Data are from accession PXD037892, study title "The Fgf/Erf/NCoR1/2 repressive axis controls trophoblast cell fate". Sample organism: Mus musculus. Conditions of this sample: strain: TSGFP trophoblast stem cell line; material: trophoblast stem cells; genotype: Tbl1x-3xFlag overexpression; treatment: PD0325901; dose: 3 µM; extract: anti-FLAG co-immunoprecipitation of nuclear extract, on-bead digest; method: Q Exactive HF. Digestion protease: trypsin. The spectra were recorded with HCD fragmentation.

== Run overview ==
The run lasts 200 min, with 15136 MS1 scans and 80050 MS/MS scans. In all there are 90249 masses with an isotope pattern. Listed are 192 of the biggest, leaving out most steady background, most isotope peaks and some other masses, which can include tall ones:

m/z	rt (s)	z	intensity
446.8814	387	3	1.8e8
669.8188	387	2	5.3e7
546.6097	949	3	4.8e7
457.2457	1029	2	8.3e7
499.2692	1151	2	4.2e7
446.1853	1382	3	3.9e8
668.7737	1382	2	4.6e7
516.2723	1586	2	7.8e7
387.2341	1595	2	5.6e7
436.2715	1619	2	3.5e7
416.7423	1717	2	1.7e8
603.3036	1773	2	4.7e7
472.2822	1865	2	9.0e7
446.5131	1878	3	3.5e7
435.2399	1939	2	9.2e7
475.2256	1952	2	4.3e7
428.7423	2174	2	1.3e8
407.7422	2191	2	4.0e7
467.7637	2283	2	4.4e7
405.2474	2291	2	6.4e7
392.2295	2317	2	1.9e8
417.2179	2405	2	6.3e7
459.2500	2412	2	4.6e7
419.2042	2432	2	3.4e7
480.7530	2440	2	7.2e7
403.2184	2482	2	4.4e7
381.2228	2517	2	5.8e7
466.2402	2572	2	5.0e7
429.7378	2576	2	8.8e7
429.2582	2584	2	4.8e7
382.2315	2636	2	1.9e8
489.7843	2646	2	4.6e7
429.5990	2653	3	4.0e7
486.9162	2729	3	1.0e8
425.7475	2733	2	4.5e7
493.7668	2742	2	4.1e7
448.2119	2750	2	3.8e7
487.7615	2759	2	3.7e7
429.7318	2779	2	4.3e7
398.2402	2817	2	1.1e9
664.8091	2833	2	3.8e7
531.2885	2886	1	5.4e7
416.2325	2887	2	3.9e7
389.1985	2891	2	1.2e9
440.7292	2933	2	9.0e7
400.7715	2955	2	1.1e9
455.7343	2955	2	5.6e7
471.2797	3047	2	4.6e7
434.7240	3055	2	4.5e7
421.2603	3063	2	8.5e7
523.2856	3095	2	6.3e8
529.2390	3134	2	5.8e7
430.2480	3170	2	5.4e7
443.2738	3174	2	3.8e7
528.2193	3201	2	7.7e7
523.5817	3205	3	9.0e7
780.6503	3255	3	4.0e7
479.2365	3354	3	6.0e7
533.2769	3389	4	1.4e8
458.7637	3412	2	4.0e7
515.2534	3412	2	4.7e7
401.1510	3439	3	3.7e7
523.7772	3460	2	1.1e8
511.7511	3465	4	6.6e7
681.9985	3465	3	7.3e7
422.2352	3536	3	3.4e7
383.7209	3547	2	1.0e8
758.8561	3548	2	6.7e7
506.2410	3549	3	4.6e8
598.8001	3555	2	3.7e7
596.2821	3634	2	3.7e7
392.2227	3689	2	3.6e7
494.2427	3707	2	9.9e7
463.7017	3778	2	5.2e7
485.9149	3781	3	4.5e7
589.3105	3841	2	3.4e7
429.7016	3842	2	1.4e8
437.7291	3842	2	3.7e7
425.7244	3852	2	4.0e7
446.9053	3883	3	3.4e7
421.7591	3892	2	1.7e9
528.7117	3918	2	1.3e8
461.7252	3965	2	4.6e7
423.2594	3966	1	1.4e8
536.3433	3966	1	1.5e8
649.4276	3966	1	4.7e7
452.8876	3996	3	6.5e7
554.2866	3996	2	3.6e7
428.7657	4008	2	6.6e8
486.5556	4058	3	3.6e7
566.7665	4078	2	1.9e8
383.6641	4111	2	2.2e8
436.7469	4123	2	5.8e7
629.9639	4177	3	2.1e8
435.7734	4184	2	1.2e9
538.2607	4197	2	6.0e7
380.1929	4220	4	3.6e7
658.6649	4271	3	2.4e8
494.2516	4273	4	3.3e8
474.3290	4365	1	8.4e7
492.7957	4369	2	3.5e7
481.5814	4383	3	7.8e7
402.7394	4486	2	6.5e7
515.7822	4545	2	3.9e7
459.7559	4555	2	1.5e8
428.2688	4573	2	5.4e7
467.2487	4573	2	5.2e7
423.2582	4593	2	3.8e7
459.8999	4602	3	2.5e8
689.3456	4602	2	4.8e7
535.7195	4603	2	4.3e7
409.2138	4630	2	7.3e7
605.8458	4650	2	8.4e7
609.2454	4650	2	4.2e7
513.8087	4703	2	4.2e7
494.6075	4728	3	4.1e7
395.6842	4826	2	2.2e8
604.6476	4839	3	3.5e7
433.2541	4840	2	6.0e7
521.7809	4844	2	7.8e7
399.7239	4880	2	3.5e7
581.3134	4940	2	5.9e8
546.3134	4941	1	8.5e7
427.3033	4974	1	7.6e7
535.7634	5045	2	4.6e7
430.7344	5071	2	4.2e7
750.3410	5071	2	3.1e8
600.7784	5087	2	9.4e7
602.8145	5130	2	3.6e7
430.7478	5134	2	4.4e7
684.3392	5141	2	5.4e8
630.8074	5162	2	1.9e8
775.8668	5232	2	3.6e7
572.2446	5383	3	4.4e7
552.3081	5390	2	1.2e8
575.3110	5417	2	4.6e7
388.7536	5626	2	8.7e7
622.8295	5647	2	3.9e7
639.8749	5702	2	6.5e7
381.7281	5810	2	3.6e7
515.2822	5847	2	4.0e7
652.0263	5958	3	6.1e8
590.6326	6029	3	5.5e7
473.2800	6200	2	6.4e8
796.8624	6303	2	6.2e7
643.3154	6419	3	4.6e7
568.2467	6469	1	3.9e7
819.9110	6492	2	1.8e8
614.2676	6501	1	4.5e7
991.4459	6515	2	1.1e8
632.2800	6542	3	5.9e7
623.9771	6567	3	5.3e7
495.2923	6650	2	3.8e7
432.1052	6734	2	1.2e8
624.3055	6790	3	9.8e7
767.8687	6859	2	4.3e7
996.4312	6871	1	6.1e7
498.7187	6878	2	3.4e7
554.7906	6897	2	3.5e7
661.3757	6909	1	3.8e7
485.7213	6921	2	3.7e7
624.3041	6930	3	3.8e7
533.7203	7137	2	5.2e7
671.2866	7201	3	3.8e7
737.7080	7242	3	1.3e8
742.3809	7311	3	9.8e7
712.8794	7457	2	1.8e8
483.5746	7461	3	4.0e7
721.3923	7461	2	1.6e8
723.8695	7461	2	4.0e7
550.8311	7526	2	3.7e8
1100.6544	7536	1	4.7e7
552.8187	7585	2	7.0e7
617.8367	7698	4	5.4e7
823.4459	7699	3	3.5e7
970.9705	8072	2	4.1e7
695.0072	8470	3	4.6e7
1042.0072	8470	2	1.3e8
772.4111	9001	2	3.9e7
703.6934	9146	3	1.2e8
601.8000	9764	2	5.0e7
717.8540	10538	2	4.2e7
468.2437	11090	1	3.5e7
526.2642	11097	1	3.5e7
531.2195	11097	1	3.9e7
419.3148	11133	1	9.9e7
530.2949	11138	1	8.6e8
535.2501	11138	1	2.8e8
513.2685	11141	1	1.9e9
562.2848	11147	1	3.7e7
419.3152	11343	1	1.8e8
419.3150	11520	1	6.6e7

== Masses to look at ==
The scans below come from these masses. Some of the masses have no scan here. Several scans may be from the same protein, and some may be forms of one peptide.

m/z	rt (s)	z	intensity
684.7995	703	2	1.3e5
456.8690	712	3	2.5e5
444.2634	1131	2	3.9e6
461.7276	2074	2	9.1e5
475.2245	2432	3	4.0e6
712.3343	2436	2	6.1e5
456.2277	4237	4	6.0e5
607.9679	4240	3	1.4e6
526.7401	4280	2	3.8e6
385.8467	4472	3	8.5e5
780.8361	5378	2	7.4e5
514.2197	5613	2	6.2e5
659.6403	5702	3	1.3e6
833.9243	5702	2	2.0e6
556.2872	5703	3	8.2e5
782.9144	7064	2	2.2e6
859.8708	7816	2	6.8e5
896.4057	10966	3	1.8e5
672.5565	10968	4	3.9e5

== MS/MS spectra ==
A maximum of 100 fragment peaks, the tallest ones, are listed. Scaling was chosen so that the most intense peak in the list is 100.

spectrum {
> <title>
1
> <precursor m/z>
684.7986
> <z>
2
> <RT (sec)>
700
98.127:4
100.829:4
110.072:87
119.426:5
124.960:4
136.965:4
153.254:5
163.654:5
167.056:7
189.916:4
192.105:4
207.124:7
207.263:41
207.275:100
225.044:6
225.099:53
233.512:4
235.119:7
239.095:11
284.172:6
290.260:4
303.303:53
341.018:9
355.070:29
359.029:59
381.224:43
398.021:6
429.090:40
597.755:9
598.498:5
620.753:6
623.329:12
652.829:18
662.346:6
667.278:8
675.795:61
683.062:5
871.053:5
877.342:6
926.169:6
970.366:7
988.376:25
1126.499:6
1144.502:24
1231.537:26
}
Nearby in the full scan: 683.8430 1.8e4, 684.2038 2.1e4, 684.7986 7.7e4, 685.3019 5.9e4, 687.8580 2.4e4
Peak identities:
284.172: y2
381.224: y3
623.329: y6
1144.502: y10
1231.537: y11
225.099: b2
988.376: b9
1126.499: y10-H2O
970.366: b9-H2O
675.795: prec-H2O++
207.124: int. PH-CO
235.119: int. PH
110.072: H immonium
ID: HSYENDGGQPHK
Confidence in the match: strong, 90%
Competing matches: none in contention

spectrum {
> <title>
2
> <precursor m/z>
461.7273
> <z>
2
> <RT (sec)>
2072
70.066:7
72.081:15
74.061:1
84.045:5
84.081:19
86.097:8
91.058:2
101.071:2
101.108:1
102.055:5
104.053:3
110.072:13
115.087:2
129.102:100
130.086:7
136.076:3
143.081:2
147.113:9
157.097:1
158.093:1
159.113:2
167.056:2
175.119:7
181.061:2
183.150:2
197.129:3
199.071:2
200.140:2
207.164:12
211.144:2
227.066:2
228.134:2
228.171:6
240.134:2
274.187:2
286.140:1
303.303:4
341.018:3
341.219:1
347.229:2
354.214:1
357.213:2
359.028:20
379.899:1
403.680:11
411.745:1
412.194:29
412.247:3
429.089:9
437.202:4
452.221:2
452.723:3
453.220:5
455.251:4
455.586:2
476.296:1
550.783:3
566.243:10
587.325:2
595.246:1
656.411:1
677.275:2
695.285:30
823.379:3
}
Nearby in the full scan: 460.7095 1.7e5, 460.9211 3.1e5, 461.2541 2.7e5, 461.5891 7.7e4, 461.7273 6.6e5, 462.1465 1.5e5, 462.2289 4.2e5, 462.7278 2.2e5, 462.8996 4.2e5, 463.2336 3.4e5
Peak identities:
175.119: y1
437.202: y3
566.243: y4
695.285: y5
823.379: y6
412.194: y6++
228.171: b2
357.213: b3
158.093: y1-NH3
677.275: y5-H2O
403.680: y6-NH3++
211.144: b2-NH3
452.723: prec-H2O++
72.081: V immonium
84.045: E-H2O immonium
84.081: K-NH3 immonium
86.097: L/I immonium
101.108: K immonium
102.055: E immonium
ID: VKEEC[+45.9877]LR
Confidence in the match: very strong, 99%
Competing matches: none in contention

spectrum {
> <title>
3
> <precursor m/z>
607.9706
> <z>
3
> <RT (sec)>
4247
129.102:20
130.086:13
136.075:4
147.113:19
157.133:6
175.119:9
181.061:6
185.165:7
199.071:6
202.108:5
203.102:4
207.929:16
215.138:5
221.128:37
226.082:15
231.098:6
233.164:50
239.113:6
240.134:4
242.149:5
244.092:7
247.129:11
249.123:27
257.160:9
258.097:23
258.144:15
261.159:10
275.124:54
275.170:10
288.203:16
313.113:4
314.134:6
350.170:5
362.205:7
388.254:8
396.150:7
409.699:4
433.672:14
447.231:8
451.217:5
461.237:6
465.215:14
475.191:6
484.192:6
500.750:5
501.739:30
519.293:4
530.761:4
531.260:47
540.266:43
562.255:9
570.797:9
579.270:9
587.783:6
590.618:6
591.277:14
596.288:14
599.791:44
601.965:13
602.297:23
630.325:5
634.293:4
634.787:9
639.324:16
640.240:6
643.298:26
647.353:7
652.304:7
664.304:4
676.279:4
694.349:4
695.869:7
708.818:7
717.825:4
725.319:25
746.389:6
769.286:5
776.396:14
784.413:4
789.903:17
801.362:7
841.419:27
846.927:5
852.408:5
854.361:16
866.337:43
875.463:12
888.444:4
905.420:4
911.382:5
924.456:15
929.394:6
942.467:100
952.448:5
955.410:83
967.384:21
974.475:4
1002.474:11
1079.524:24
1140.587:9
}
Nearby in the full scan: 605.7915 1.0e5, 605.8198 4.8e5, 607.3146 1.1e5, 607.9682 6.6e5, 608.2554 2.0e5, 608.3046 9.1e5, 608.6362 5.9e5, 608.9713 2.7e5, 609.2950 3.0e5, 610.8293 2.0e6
Peak identities:
147.113: y1
275.170: y2
388.254: y3
519.293: y4
647.353: y5
776.396: y6
875.463: y7
1140.587: y9
570.797: y9++
639.324: y10++
695.869: y11++
746.389: y12++
789.903: y13++
846.927: y14++
244.092: b2
652.304: b11++
717.825: b12++
129.102: y1-H2O
130.086: y1-NH3
257.160: y2-H2O
258.144: y2-NH3
630.325: y5-NH3
226.082: b2-H2O
313.113: b3-H2O
664.304: b6-H2O
801.362: b7-H2O
465.215: b8-H2O++
579.270: b10-H2O++
643.298: b11-H2O++
708.818: b12-H2O++
601.965: prec-H2O+++
602.297: prec-NH3+++
ID: ENSTLHHQVEQMLQK
Confidence in the match: very strong, 99%
Competing matches: none in contention

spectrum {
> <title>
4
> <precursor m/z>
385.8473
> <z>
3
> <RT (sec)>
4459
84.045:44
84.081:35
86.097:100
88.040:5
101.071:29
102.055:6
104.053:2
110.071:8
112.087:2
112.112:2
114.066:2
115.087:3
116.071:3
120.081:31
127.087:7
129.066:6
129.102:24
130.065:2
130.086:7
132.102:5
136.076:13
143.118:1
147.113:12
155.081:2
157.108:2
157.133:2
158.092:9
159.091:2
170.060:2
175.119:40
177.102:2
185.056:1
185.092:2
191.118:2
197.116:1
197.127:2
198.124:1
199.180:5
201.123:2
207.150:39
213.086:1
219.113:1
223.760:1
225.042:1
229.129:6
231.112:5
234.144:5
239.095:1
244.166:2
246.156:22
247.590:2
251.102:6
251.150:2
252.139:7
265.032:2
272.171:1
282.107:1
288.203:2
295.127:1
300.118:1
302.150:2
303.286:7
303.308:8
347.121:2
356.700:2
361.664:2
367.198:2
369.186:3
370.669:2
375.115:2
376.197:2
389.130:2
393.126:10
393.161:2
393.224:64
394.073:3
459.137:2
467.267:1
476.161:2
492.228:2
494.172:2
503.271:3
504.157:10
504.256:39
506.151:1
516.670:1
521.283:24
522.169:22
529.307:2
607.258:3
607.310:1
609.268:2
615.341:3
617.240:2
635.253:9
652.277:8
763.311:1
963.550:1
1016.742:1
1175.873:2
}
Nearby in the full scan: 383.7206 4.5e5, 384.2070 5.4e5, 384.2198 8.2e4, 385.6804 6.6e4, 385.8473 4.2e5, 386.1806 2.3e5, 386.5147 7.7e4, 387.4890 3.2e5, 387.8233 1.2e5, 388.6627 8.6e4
Peak identities:
175.119: y1
246.156: y2
393.224: y3
197.116: y3++
521.283: y4
393.126: b3
522.169: b4
635.253: b5
763.311: b6
157.108: y1-H2O
158.092: y1-NH3
229.129: y2-NH3
376.197: y3-NH3
503.271: y4-H2O
504.256: y4-NH3
375.115: b3-H2O
504.157: b4-H2O
617.240: b5-H2O
494.172: a4
607.258: a5
191.118: int. FA-CO
219.113: int. FA
265.032: int. C[+45.9877]D
394.073: int. C[+45.9877]DE
84.045: E-H2O immonium
84.081: K-NH3 immonium
86.097: L/I immonium
88.040: D immonium
101.071: Q immonium
102.055: E immonium
112.087: R-NH3 immonium
120.081: F immonium
ID: KC[+45.9877]DELQFAR
Confidence in the match: very strong, 99%
Competing matches: none in contention

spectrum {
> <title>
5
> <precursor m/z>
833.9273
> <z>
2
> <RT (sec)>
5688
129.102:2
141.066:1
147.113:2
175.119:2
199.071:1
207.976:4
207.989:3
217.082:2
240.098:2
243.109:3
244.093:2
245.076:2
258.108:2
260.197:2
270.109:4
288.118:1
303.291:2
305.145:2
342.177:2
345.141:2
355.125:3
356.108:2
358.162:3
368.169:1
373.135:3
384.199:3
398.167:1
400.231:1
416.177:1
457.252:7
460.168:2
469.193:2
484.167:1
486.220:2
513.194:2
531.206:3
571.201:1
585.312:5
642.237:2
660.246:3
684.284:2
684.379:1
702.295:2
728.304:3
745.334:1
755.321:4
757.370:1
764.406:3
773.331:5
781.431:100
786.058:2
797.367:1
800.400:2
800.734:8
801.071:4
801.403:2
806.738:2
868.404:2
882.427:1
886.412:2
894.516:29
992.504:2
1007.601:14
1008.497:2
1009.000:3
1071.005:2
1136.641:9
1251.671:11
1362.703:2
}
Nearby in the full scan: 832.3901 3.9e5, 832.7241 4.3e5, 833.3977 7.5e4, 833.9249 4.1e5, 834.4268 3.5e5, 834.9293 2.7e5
Peak identities:
175.119: y1
400.231: y4
457.252: y5
585.312: y6
684.379: y7
781.431: y8
894.516: y9
1007.601: y10
1136.641: y11
1251.671: y12
288.118: b3
416.177: b4
531.206: b5
660.246: b6
773.331: b7
886.412: b8
764.406: y8-NH3
1362.703: y13-NH3
141.066: b2-H2O
270.109: b3-H2O
398.167: b4-H2O
513.194: b5-H2O
642.237: b6-H2O
755.321: b7-H2O
868.404: b8-H2O
745.334: a7
199.071: int. SE-H2O
217.082: int. SE
240.098: int. EQ-H2O
243.109: int. QGG
244.093: int. QD
245.076: int. DE
258.108: int. EQ
342.177: int. VQGG
345.141: int. SEQ
355.125: int. EQD-H2O
358.162: int. DEL
373.135: int. EQD
460.168: int. SEQD
486.220: int. QDEL
ID: ASEQDELLPVQGGPAR
Confidence in the match: very strong, 99%
Competing matches: none in contention

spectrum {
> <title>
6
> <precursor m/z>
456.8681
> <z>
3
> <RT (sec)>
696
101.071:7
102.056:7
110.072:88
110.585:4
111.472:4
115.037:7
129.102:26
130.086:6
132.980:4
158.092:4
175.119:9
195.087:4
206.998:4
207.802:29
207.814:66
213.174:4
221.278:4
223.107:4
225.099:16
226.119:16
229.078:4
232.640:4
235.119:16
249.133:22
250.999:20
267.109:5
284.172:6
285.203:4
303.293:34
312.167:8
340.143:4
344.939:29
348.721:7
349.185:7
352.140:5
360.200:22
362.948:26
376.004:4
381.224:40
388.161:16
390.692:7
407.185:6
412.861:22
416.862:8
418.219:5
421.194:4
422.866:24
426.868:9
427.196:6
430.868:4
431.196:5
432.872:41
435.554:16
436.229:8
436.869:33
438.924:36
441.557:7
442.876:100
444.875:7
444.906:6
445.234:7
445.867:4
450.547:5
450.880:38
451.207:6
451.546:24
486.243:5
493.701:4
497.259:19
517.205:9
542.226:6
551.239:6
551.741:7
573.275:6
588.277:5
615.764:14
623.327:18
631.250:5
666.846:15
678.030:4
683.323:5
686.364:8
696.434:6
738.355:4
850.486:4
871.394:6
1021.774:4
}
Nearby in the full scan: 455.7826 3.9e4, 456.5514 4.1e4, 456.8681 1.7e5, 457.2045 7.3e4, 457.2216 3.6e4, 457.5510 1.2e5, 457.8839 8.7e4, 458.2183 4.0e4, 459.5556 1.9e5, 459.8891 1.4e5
The same neutral mass as scan 1, in a different charge state and at about the same time. Recurring here: scan 1's b2, y2, y3 and y6.
Peak identities:
284.172: y2
381.224: y3
623.327: y6
312.167: y6++
738.355: y7
225.099: b2
388.161: b3
517.205: b4
631.250: b5
129.102: y1-H2O
130.086: y1-NH3
101.071: Q immonium
102.056: E immonium
110.072: H immonium
ID: HSYENDGGQPHK
Confidence in the match: very strong, 99%
Competing matches: none in contention

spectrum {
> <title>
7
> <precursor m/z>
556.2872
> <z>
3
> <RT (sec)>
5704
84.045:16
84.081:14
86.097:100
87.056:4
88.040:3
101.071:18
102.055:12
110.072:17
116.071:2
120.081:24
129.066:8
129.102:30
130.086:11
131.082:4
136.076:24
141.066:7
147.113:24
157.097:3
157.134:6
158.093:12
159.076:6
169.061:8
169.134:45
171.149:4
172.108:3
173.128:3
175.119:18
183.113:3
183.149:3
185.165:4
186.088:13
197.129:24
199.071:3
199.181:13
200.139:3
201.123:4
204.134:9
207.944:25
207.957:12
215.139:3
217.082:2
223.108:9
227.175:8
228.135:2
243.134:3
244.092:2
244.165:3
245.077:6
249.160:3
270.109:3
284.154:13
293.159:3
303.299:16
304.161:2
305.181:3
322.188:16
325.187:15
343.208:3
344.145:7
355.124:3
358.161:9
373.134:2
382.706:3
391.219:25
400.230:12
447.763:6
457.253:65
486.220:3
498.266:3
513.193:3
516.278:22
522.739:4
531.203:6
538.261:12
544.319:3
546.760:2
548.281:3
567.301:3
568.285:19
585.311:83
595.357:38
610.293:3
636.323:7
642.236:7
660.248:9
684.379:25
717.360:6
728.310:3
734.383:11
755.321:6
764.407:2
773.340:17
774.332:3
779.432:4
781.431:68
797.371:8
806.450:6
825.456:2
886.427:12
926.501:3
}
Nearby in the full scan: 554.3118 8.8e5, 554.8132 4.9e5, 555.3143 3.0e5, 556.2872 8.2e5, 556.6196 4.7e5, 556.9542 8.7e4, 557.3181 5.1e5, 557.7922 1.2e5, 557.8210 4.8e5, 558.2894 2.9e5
Same neutral mass as scan 5, at another charge and at about the same time. The peaks in common include scan 5's b5, b6, y1, y4, y5, y6, y7 and y8.
Peak identities:
175.119: y1
343.208: y3
172.108: y3++
400.230: y4
457.253: y5
585.311: y6
293.159: y6++
684.379: y7
781.431: y8
391.219: y8++
447.763: y9++
159.076: b2
531.203: b5
660.248: b6
158.093: y1-NH3
568.285: y6-NH3
764.407: y8-NH3
382.706: y8-NH3++
141.066: b2-H2O
270.109: b3-H2O
513.193: b5-H2O
642.236: b6-H2O
755.321: b7-H2O
131.082: a2
169.134: int. PV-CO
186.088: int. QG
197.129: int. PV
199.071: int. SE-H2O
199.181: int. LL-CO
200.139: int. VQ-CO
215.139: int. EL-CO
217.082: int. SE
227.175: int. LL
228.135: int. VQ
243.134: int. EL
244.092: int. QD
245.077: int. DE
325.187: int. PVQ
355.124: int. EQD-H2O
358.161: int. DEL
373.134: int. EQD
486.220: int. QDEL
84.045: E-H2O immonium
86.097: L/I immonium
88.040: D immonium
101.071: Q immonium
102.055: E immonium
ID: ASEQDELLPVQGGPAR
Confidence in the match: very strong, 99%
Competing matches: none in contention

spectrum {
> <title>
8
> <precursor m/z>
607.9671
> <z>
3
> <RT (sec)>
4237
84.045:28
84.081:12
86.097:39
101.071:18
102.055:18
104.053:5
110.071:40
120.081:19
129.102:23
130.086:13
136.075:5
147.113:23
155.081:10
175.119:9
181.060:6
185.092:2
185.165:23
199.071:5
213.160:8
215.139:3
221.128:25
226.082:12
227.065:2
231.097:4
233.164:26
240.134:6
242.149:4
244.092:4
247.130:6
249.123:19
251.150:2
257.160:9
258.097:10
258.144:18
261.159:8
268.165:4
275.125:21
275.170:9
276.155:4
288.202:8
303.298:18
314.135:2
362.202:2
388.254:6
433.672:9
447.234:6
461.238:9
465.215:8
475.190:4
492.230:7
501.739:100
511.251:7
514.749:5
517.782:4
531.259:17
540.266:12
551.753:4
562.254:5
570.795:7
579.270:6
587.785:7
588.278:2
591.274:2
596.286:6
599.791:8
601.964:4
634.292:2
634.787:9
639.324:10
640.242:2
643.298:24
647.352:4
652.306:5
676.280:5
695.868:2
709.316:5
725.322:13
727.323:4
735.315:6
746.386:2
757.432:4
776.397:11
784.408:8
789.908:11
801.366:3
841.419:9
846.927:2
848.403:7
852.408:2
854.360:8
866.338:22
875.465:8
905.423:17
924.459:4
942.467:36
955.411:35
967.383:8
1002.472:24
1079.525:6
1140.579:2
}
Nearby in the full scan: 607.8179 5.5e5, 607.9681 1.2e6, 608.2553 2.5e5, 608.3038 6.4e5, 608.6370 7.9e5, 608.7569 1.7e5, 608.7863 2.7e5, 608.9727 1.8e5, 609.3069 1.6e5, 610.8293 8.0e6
Same precursor as scan 3 and at about the same time. Shared peaks include scan 3's y7, y9, y9++, y10++, y11++, y12++, y13++ and y14++.
Peak identities:
147.113: y1
275.170: y2
388.254: y3
647.352: y5
776.397: y6
875.465: y7
1140.579: y9
570.795: y9++
639.324: y10++
695.868: y11++
746.386: y12++
789.908: y13++
846.927: y14++
244.092: b2
588.278: b10++
652.306: b11++
129.102: y1-H2O
130.086: y1-NH3
257.160: y2-H2O
258.144: y2-NH3
226.082: b2-H2O
227.065: b2-NH3
801.366: b7-H2O
465.215: b8-H2O++
514.749: b9-H2O++
579.270: b10-H2O++
643.298: b11-H2O++
709.316: b12-NH3++
102.055: a1
601.964: prec-H2O+++
84.045: E-H2O immonium
84.081: K-NH3 immonium
86.097: L/I immonium
101.071: Q immonium
104.053: M immonium
110.071: H immonium
ID: ENSTLHHQVEQMLQK
Confidence in the match: very strong, 99%
Competing matches: none in contention

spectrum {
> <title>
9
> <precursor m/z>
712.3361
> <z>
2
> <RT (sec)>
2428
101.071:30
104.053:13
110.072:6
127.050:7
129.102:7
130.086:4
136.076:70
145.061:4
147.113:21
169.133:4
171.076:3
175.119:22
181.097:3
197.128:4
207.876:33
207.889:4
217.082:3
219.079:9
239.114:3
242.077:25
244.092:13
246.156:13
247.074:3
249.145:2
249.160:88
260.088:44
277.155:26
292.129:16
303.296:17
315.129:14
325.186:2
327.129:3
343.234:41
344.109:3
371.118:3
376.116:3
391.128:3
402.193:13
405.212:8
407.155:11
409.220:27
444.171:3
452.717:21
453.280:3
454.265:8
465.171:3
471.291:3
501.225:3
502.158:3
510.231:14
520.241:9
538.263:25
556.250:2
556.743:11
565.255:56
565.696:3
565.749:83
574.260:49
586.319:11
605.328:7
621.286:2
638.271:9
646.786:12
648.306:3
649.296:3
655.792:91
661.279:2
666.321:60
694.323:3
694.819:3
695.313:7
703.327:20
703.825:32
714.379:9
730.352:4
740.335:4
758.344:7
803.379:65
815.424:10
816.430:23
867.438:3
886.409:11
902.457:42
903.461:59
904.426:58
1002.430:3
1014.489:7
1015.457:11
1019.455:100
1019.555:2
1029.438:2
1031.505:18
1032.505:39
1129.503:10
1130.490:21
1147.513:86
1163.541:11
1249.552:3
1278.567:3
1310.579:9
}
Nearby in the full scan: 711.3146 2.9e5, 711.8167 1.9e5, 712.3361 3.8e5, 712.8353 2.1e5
Peak identities:
175.119: y1
246.156: y2
409.220: y3
538.263: y4
666.321: y5
803.379: y6
402.193: y6++
904.426: y7
452.717: y7++
1019.455: y8
510.231: y8++
1147.513: y9
574.260: y9++
1310.579: y10
655.792: y10++
277.155: b2
405.212: b3
520.241: b4
621.286: b5
758.344: b6
886.409: b7
1015.457: b8
1249.552: b10
648.306: y5-H2O
649.296: y5-NH3
1002.430: y8-NH3
501.225: y8-H2O++
1129.503: y9-H2O
1130.490: y9-NH3
565.255: y9-H2O++
565.749: y9-NH3++
646.786: y10-H2O++
740.335: b6-H2O
249.160: a2
730.352: a6
703.327: prec-H2O++
703.825: prec-NH3++
217.082: int. DT
239.114: int. TH
244.092: int. QD
292.129: int. YQ
407.155: int. YQD
101.071: Q immonium
110.072: H immonium
136.076: Y immonium
ID: LYQDTHQEYAR
Confidence in the match: very strong, 99%
Competing matches: none in contention
Likely co-fragmented peptide: GSDMESTQDQPVK, charge 2, m/z 711.31; its peaks: b2 145.061, y1 147.113, b3 260.088, y3 343.234, b4 391.128, y4 471.291, y5 586.319, y6 714.379, y7 815.424, y8 902.457, y9 1031.505

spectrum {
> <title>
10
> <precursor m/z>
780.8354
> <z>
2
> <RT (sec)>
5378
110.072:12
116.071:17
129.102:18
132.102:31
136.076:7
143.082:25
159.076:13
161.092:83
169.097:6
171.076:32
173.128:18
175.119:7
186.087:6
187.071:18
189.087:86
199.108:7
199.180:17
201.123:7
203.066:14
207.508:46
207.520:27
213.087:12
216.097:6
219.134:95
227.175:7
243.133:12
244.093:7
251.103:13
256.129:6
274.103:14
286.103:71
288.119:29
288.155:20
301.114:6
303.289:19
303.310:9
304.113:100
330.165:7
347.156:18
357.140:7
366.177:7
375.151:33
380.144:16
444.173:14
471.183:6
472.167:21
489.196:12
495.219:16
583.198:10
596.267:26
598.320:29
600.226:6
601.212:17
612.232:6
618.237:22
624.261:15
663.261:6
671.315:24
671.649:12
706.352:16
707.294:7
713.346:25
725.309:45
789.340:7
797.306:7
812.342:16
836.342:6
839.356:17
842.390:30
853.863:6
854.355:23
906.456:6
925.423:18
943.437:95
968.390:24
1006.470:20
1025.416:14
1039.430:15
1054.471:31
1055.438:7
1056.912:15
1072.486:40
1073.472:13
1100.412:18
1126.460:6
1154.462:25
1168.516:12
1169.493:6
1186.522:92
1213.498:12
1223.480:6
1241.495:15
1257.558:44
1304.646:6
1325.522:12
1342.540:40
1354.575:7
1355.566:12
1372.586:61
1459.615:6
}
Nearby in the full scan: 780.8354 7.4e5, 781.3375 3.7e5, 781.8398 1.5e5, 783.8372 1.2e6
Peak identities:
132.102: y1
219.134: y2
598.320: y5
713.346: y6
842.390: y7
943.437: y8
1072.486: y9
1186.522: y10
1257.558: y11
1372.586: y12
1459.615: y13
189.087: b2
304.113: b3
375.151: b4
489.196: b5
618.237: b6
1100.412: b10
1213.498: b11
1342.540: b12
201.123: y2-H2O
330.165: y3-H2O
925.423: y8-H2O
1054.471: y9-H2O
1168.516: y10-H2O
1169.493: y10-NH3
1354.575: y12-H2O
1355.566: y12-NH3
171.076: b2-H2O
286.103: b3-H2O
357.140: b4-H2O
471.183: b5-H2O
472.167: b5-NH3
600.226: b6-H2O
601.212: b6-NH3
1325.522: b12-NH3
663.261: b12-NH3++
161.092: a2
347.156: a4
159.076: int. DA-CO
186.087: int. AN
187.071: int. DA
203.066: int. SD
216.097: int. NE-CO
243.133: int. LE
244.093: int. NE
274.103: int. SDA
301.114: int. DAN
366.177: int. DHL
495.219: int. EDHL
110.072: H immonium
ID: TSDANETEDHLESL
Confidence in the match: very strong, 99%
Competing matches: none in contention

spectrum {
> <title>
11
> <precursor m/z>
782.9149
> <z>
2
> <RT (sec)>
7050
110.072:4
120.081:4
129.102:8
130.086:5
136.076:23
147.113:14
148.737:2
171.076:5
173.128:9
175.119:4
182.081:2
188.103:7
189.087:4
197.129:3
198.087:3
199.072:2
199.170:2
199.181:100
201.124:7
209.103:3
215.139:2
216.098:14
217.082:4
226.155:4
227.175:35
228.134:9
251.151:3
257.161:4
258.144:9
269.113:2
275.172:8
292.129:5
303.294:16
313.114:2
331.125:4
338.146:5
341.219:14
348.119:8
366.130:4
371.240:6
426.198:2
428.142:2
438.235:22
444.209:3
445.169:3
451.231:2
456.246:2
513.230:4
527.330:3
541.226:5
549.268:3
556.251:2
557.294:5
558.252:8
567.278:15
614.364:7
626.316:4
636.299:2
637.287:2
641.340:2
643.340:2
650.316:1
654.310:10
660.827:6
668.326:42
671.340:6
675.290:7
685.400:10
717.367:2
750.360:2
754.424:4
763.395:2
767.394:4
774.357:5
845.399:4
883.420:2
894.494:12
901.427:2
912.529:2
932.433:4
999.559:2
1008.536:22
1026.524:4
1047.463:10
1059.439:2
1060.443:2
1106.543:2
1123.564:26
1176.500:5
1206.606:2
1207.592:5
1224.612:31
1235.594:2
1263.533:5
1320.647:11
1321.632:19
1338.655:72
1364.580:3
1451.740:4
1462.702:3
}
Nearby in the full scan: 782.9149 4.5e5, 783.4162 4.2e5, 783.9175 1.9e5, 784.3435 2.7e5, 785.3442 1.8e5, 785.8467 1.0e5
Peak identities:
147.113: y1
275.172: y2
438.235: y3
567.278: y4
668.326: y5
894.494: y7
1008.536: y8
1123.564: y9
1224.612: y10
1338.655: y11
1451.740: y12
227.175: b2
341.219: b3
557.294: b5
671.340: b6
129.102: y1-H2O
130.086: y1-NH3
257.161: y2-H2O
258.144: y2-NH3
549.268: y4-H2O
650.316: y5-H2O
763.395: y6-H2O
1106.543: y9-NH3
1206.606: y10-H2O
1207.592: y10-NH3
1320.647: y11-H2O
1321.632: y11-NH3
660.827: y11-H2O++
717.367: y12-H2O++
654.310: b6-NH3
767.394: b7-NH3
199.181: a2
643.340: a6
188.103: int. NT-CO
189.087: int. TD-CO
197.129: int. LT-H2O
198.087: int. NT-H2O
199.072: int. TD-H2O
215.139: int. LT
216.098: int. NT
217.082: int. TD
228.134: int. IN
292.129: int. YQ
313.114: int. NTD-H2O
331.125: int. NTD
444.209: int. INTD
445.169: int. NTDN
456.246: int. DNLL
136.076: Y immonium
ID: IINTDNLLTEYQK
Confidence in the match: very strong, 99%
Competing matches: none in contention

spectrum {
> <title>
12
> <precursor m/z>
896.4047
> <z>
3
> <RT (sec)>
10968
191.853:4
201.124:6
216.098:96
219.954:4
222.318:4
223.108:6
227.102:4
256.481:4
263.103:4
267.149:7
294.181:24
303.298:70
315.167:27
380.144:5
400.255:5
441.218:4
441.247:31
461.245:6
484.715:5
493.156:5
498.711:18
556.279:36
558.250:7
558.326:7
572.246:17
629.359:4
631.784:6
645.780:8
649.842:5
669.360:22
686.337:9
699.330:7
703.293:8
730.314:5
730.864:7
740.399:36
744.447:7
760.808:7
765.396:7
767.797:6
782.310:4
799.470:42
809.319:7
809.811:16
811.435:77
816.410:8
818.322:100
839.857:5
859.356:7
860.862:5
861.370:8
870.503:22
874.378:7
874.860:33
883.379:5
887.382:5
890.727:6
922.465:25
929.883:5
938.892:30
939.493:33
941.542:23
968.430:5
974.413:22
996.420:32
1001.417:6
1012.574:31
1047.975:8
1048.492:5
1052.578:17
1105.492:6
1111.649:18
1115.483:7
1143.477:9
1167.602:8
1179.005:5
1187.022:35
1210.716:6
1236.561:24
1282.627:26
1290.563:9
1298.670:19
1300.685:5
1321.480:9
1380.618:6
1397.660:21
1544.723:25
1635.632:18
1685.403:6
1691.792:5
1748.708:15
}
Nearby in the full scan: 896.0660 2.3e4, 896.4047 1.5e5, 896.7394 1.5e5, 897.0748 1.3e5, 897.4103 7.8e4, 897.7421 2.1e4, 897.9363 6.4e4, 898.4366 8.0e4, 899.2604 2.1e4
Peak identities:
294.181: y2
441.247: y3
556.279: y4
669.360: y5
740.399: y6
811.435: y7
939.493: y8
1052.578: y9
1167.602: y10
1282.627: y11
1397.660: y12
699.330: y12++
1544.723: y13
1691.792: y14
1047.975: y17++
1105.492: y18++
1187.022: y19++
1236.561: y20++
216.098: b2
315.167: b3
730.314: b6
859.356: b7
996.420: b8
498.711: b8++
1143.477: b9
572.246: b9++
1290.563: b10
645.780: b10++
703.293: b11++
760.808: b12++
1635.632: b13
818.322: b13++
1748.708: b14
874.860: b14++
938.892: b15++
974.413: b16++
922.465: y8-NH3
461.245: y8-H2O++
1380.618: y12-NH3
809.319: b13-H2O++
809.811: b13-NH3++
929.883: b15-H2O++
1001.417: b17-NH3++
1115.483: b19-NH3++
890.727: prec-NH3+++
263.103: int. FD
493.156: int. FDDD
ID: TNVYDHEHFFDDDLQAAIDFFK
Confidence in the match: very strong, 99%
Competing matches: none in contention

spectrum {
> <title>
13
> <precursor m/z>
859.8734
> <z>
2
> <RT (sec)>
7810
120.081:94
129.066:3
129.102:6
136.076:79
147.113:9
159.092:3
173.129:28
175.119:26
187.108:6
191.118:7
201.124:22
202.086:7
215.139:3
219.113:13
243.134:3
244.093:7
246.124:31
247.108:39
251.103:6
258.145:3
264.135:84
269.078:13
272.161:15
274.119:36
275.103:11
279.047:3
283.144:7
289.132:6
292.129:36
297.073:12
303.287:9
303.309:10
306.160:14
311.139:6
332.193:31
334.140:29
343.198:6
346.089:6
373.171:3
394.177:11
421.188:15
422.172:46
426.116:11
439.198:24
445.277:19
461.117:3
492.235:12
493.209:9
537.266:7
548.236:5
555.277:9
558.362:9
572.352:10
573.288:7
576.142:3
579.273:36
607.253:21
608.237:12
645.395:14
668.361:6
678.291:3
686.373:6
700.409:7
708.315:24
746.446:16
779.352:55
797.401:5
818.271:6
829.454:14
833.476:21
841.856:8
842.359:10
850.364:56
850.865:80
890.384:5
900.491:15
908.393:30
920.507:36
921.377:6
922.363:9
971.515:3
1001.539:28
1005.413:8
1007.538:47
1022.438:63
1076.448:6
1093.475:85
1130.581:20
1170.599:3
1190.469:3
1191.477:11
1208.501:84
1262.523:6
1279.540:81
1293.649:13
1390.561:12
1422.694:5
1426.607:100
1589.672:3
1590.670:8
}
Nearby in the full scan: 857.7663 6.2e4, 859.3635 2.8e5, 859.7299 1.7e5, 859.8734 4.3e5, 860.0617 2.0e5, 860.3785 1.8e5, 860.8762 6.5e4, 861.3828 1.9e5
Peak identities:
175.119: y1
572.352: y5
700.409: y6
829.454: y7
900.491: y8
1001.539: y9
1130.581: y10
1293.649: y11
1422.694: y12
297.073: b2
426.116: b3
269.078: a2
120.081: F immonium
136.076: Y immonium
ID: FC[+45.9877]EYETAEQGLLNR
Confidence in the match: strong, 90%
Competing matches: none in contention

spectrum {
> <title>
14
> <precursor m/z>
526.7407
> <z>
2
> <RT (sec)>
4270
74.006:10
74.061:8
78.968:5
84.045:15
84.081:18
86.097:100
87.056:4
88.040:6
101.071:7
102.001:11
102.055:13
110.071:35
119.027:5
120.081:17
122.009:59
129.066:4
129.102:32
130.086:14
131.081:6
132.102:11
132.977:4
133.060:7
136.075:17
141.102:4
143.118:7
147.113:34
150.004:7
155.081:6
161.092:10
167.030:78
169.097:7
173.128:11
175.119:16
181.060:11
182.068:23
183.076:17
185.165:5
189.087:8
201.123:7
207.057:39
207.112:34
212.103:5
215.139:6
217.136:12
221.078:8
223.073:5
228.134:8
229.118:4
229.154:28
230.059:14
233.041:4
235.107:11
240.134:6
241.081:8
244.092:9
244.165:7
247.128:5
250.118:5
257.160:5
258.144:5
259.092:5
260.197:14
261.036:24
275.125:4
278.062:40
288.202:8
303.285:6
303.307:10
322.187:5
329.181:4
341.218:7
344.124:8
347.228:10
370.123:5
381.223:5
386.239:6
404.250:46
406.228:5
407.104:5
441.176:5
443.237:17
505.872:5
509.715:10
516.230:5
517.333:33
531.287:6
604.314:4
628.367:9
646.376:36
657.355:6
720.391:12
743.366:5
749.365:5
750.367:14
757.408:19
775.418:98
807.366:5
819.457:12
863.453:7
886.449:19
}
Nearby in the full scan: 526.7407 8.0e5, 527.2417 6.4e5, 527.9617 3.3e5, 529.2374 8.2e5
Peak identities:
147.113: y1
260.197: y2
347.228: y3
404.250: y4
517.333: y5
646.376: y6
775.418: y7
278.062: b2
407.104: b3
129.102: y1-H2O
130.086: y1-NH3
386.239: y4-H2O
628.367: y6-H2O
757.408: y7-H2O
886.449: y8-NH3
443.237: y8-H2O++
261.036: b2-NH3
122.009: a1
173.128: int. SL-CO
201.123: int. SL
240.134: int. LGS-H2O
241.081: int. EE-H2O
258.144: int. LGS
259.092: int. EE
84.045: E-H2O immonium
84.081: K-NH3 immonium
86.097: L/I immonium
101.071: Q immonium
102.055: E immonium
ID: C[+45.9877]QEELGSLK
Confidence in the match: very strong, 99%
Competing matches: none in contention

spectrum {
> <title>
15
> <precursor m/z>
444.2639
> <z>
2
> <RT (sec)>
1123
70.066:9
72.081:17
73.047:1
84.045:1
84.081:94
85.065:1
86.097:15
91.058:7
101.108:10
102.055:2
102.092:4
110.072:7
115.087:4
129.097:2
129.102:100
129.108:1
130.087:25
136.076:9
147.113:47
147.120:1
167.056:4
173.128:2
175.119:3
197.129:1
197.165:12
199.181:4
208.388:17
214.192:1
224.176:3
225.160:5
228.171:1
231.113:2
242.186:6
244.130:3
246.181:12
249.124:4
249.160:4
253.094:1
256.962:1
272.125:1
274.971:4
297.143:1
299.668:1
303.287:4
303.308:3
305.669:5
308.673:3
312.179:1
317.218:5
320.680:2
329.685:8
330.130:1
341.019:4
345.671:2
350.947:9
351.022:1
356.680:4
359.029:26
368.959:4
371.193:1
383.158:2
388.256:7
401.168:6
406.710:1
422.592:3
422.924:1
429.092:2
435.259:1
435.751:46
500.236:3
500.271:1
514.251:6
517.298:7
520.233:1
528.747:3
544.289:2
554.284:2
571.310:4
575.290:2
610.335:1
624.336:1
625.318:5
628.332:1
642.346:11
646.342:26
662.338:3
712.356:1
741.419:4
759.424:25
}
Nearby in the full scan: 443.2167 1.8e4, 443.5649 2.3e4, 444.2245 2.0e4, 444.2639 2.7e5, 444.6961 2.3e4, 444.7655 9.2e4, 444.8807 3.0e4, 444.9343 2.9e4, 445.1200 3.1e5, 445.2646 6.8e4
Peak identities:
147.113: y1
246.181: y2
317.218: y3
388.256: y4
517.298: y5
646.342: y6
759.424: y7
242.186: b2
500.271: b4
571.310: b5
642.346: b6
741.419: b7
129.102: y1-H2O
130.087: y1-NH3
228.171: y2-H2O
628.332: y6-H2O
224.176: b2-H2O
225.160: b2-NH3
554.284: b5-NH3
624.336: b6-H2O
625.318: b6-NH3
101.108: a1
214.192: a2
435.259: prec-H2O++
435.751: prec-NH3++
272.125: int. EAA
330.130: int. EEA
371.193: int. EAAV
401.168: int. EEAA
72.081: V immonium
84.045: E-H2O immonium
84.081: K-NH3 immonium
86.097: L/I immonium
102.055: E immonium
ID: KLEEAAVK
Confidence in the match: very strong, 99%
Competing matches: none in contention

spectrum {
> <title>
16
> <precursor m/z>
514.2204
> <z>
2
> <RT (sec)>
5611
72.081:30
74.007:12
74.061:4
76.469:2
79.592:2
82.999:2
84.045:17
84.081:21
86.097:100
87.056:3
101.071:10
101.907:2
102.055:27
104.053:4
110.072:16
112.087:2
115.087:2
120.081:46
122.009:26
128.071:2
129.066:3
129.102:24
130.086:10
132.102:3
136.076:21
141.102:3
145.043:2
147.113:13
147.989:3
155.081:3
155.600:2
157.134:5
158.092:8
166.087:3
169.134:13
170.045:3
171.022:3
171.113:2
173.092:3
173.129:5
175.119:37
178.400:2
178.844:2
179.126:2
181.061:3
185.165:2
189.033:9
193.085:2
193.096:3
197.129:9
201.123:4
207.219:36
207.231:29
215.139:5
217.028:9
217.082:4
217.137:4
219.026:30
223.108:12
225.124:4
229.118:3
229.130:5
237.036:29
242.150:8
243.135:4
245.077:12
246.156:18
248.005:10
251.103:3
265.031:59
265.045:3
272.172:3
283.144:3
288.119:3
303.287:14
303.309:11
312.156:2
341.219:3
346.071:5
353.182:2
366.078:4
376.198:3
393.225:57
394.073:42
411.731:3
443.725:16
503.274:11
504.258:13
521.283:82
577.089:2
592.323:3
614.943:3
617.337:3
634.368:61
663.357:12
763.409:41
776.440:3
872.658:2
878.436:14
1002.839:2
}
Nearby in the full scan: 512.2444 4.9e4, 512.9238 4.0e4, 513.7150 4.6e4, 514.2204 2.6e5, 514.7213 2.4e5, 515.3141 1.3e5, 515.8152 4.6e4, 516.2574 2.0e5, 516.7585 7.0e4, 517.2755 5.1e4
Against scan 4, this peptide measures about 128.09 Da lighter. Shared peaks include scan 4's y1, y2, y3 and y4. Moved by the same mass: scan 4's b3 to 265.031 (b2 here), b4 to 394.073 (b3 here).
Peak identities:
175.119: y1
246.156: y2
393.225: y3
521.283: y4
634.368: y5
763.409: y6
878.436: y7
265.031: b2
394.073: b3
158.092: y1-NH3
229.130: y2-NH3
376.198: y3-NH3
503.274: y4-H2O
504.258: y4-NH3
617.337: y5-NH3
122.009: a1
237.036: a2
366.078: a3
215.139: int. EL-CO
217.082: int. DE-CO
225.124: int. EL-H2O
242.150: int. LQ
243.135: int. EL
245.077: int. DE
84.045: E-H2O immonium
86.097: L/I immonium
101.071: Q immonium
102.055: E immonium
112.087: R-NH3 immonium
120.081: F immonium
ID: C[+45.9877]DELQFAR
Confidence in the match: very strong, 99%
Competing matches: none in contention

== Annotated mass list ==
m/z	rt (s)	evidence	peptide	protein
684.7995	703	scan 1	HSYENDGGQPHK	Ncbp1
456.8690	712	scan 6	HSYENDGGQPHK	Ncbp1
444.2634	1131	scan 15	KLEEAAVK	Ice1
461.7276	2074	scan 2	VKEEC[+45.9877]LR	Ice1
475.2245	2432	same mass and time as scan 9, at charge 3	LYQDTHQEYAR	Ice1
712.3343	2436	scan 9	LYQDTHQEYAR	Ice1
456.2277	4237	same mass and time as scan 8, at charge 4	ENSTLHHQVEQMLQK	Ice1
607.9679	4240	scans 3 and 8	ENSTLHHQVEQMLQK	Ice1
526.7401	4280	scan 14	C[+45.9877]QEELGSLK	Ice1
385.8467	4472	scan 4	KC[+45.9877]DELQFAR	Ice1
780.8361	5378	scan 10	TSDANETEDHLESL	Ncbp1
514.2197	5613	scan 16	C[+45.9877]DELQFAR	Ice1
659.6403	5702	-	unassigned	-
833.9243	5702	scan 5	ASEQDELLPVQGGPAR	Ice1
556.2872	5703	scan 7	ASEQDELLPVQGGPAR	Ice1
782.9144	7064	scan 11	IINTDNLLTEYQK	Ice1
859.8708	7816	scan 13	FC[+45.9877]EYETAEQGLLNR	Zfx
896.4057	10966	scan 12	TNVYDHEHFFDDDLQAAIDFFK	Ice1
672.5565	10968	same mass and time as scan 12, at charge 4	TNVYDHEHFFDDDLQAAIDFFK	Ice1

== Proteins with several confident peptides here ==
- Scans 1, 6 and 10: 2 peptides of Nuclear cap-binding protein subunit 1 (Ncbp1, Q3UYV9). These scans cover residues 6-17 and 21-34 of its 790 residues.
- Scans 2, 3, 4, 5, 7, 8, 9, 11, 12, 14, 15 and 16: 10 peptides of Little elongation complex subunit 1 (Ice1, E9Q286). These scans cover residues 43-64, 66-80, 87-95, 107-124, 138-145, 241-256 and 316-337 of its 2241 residues.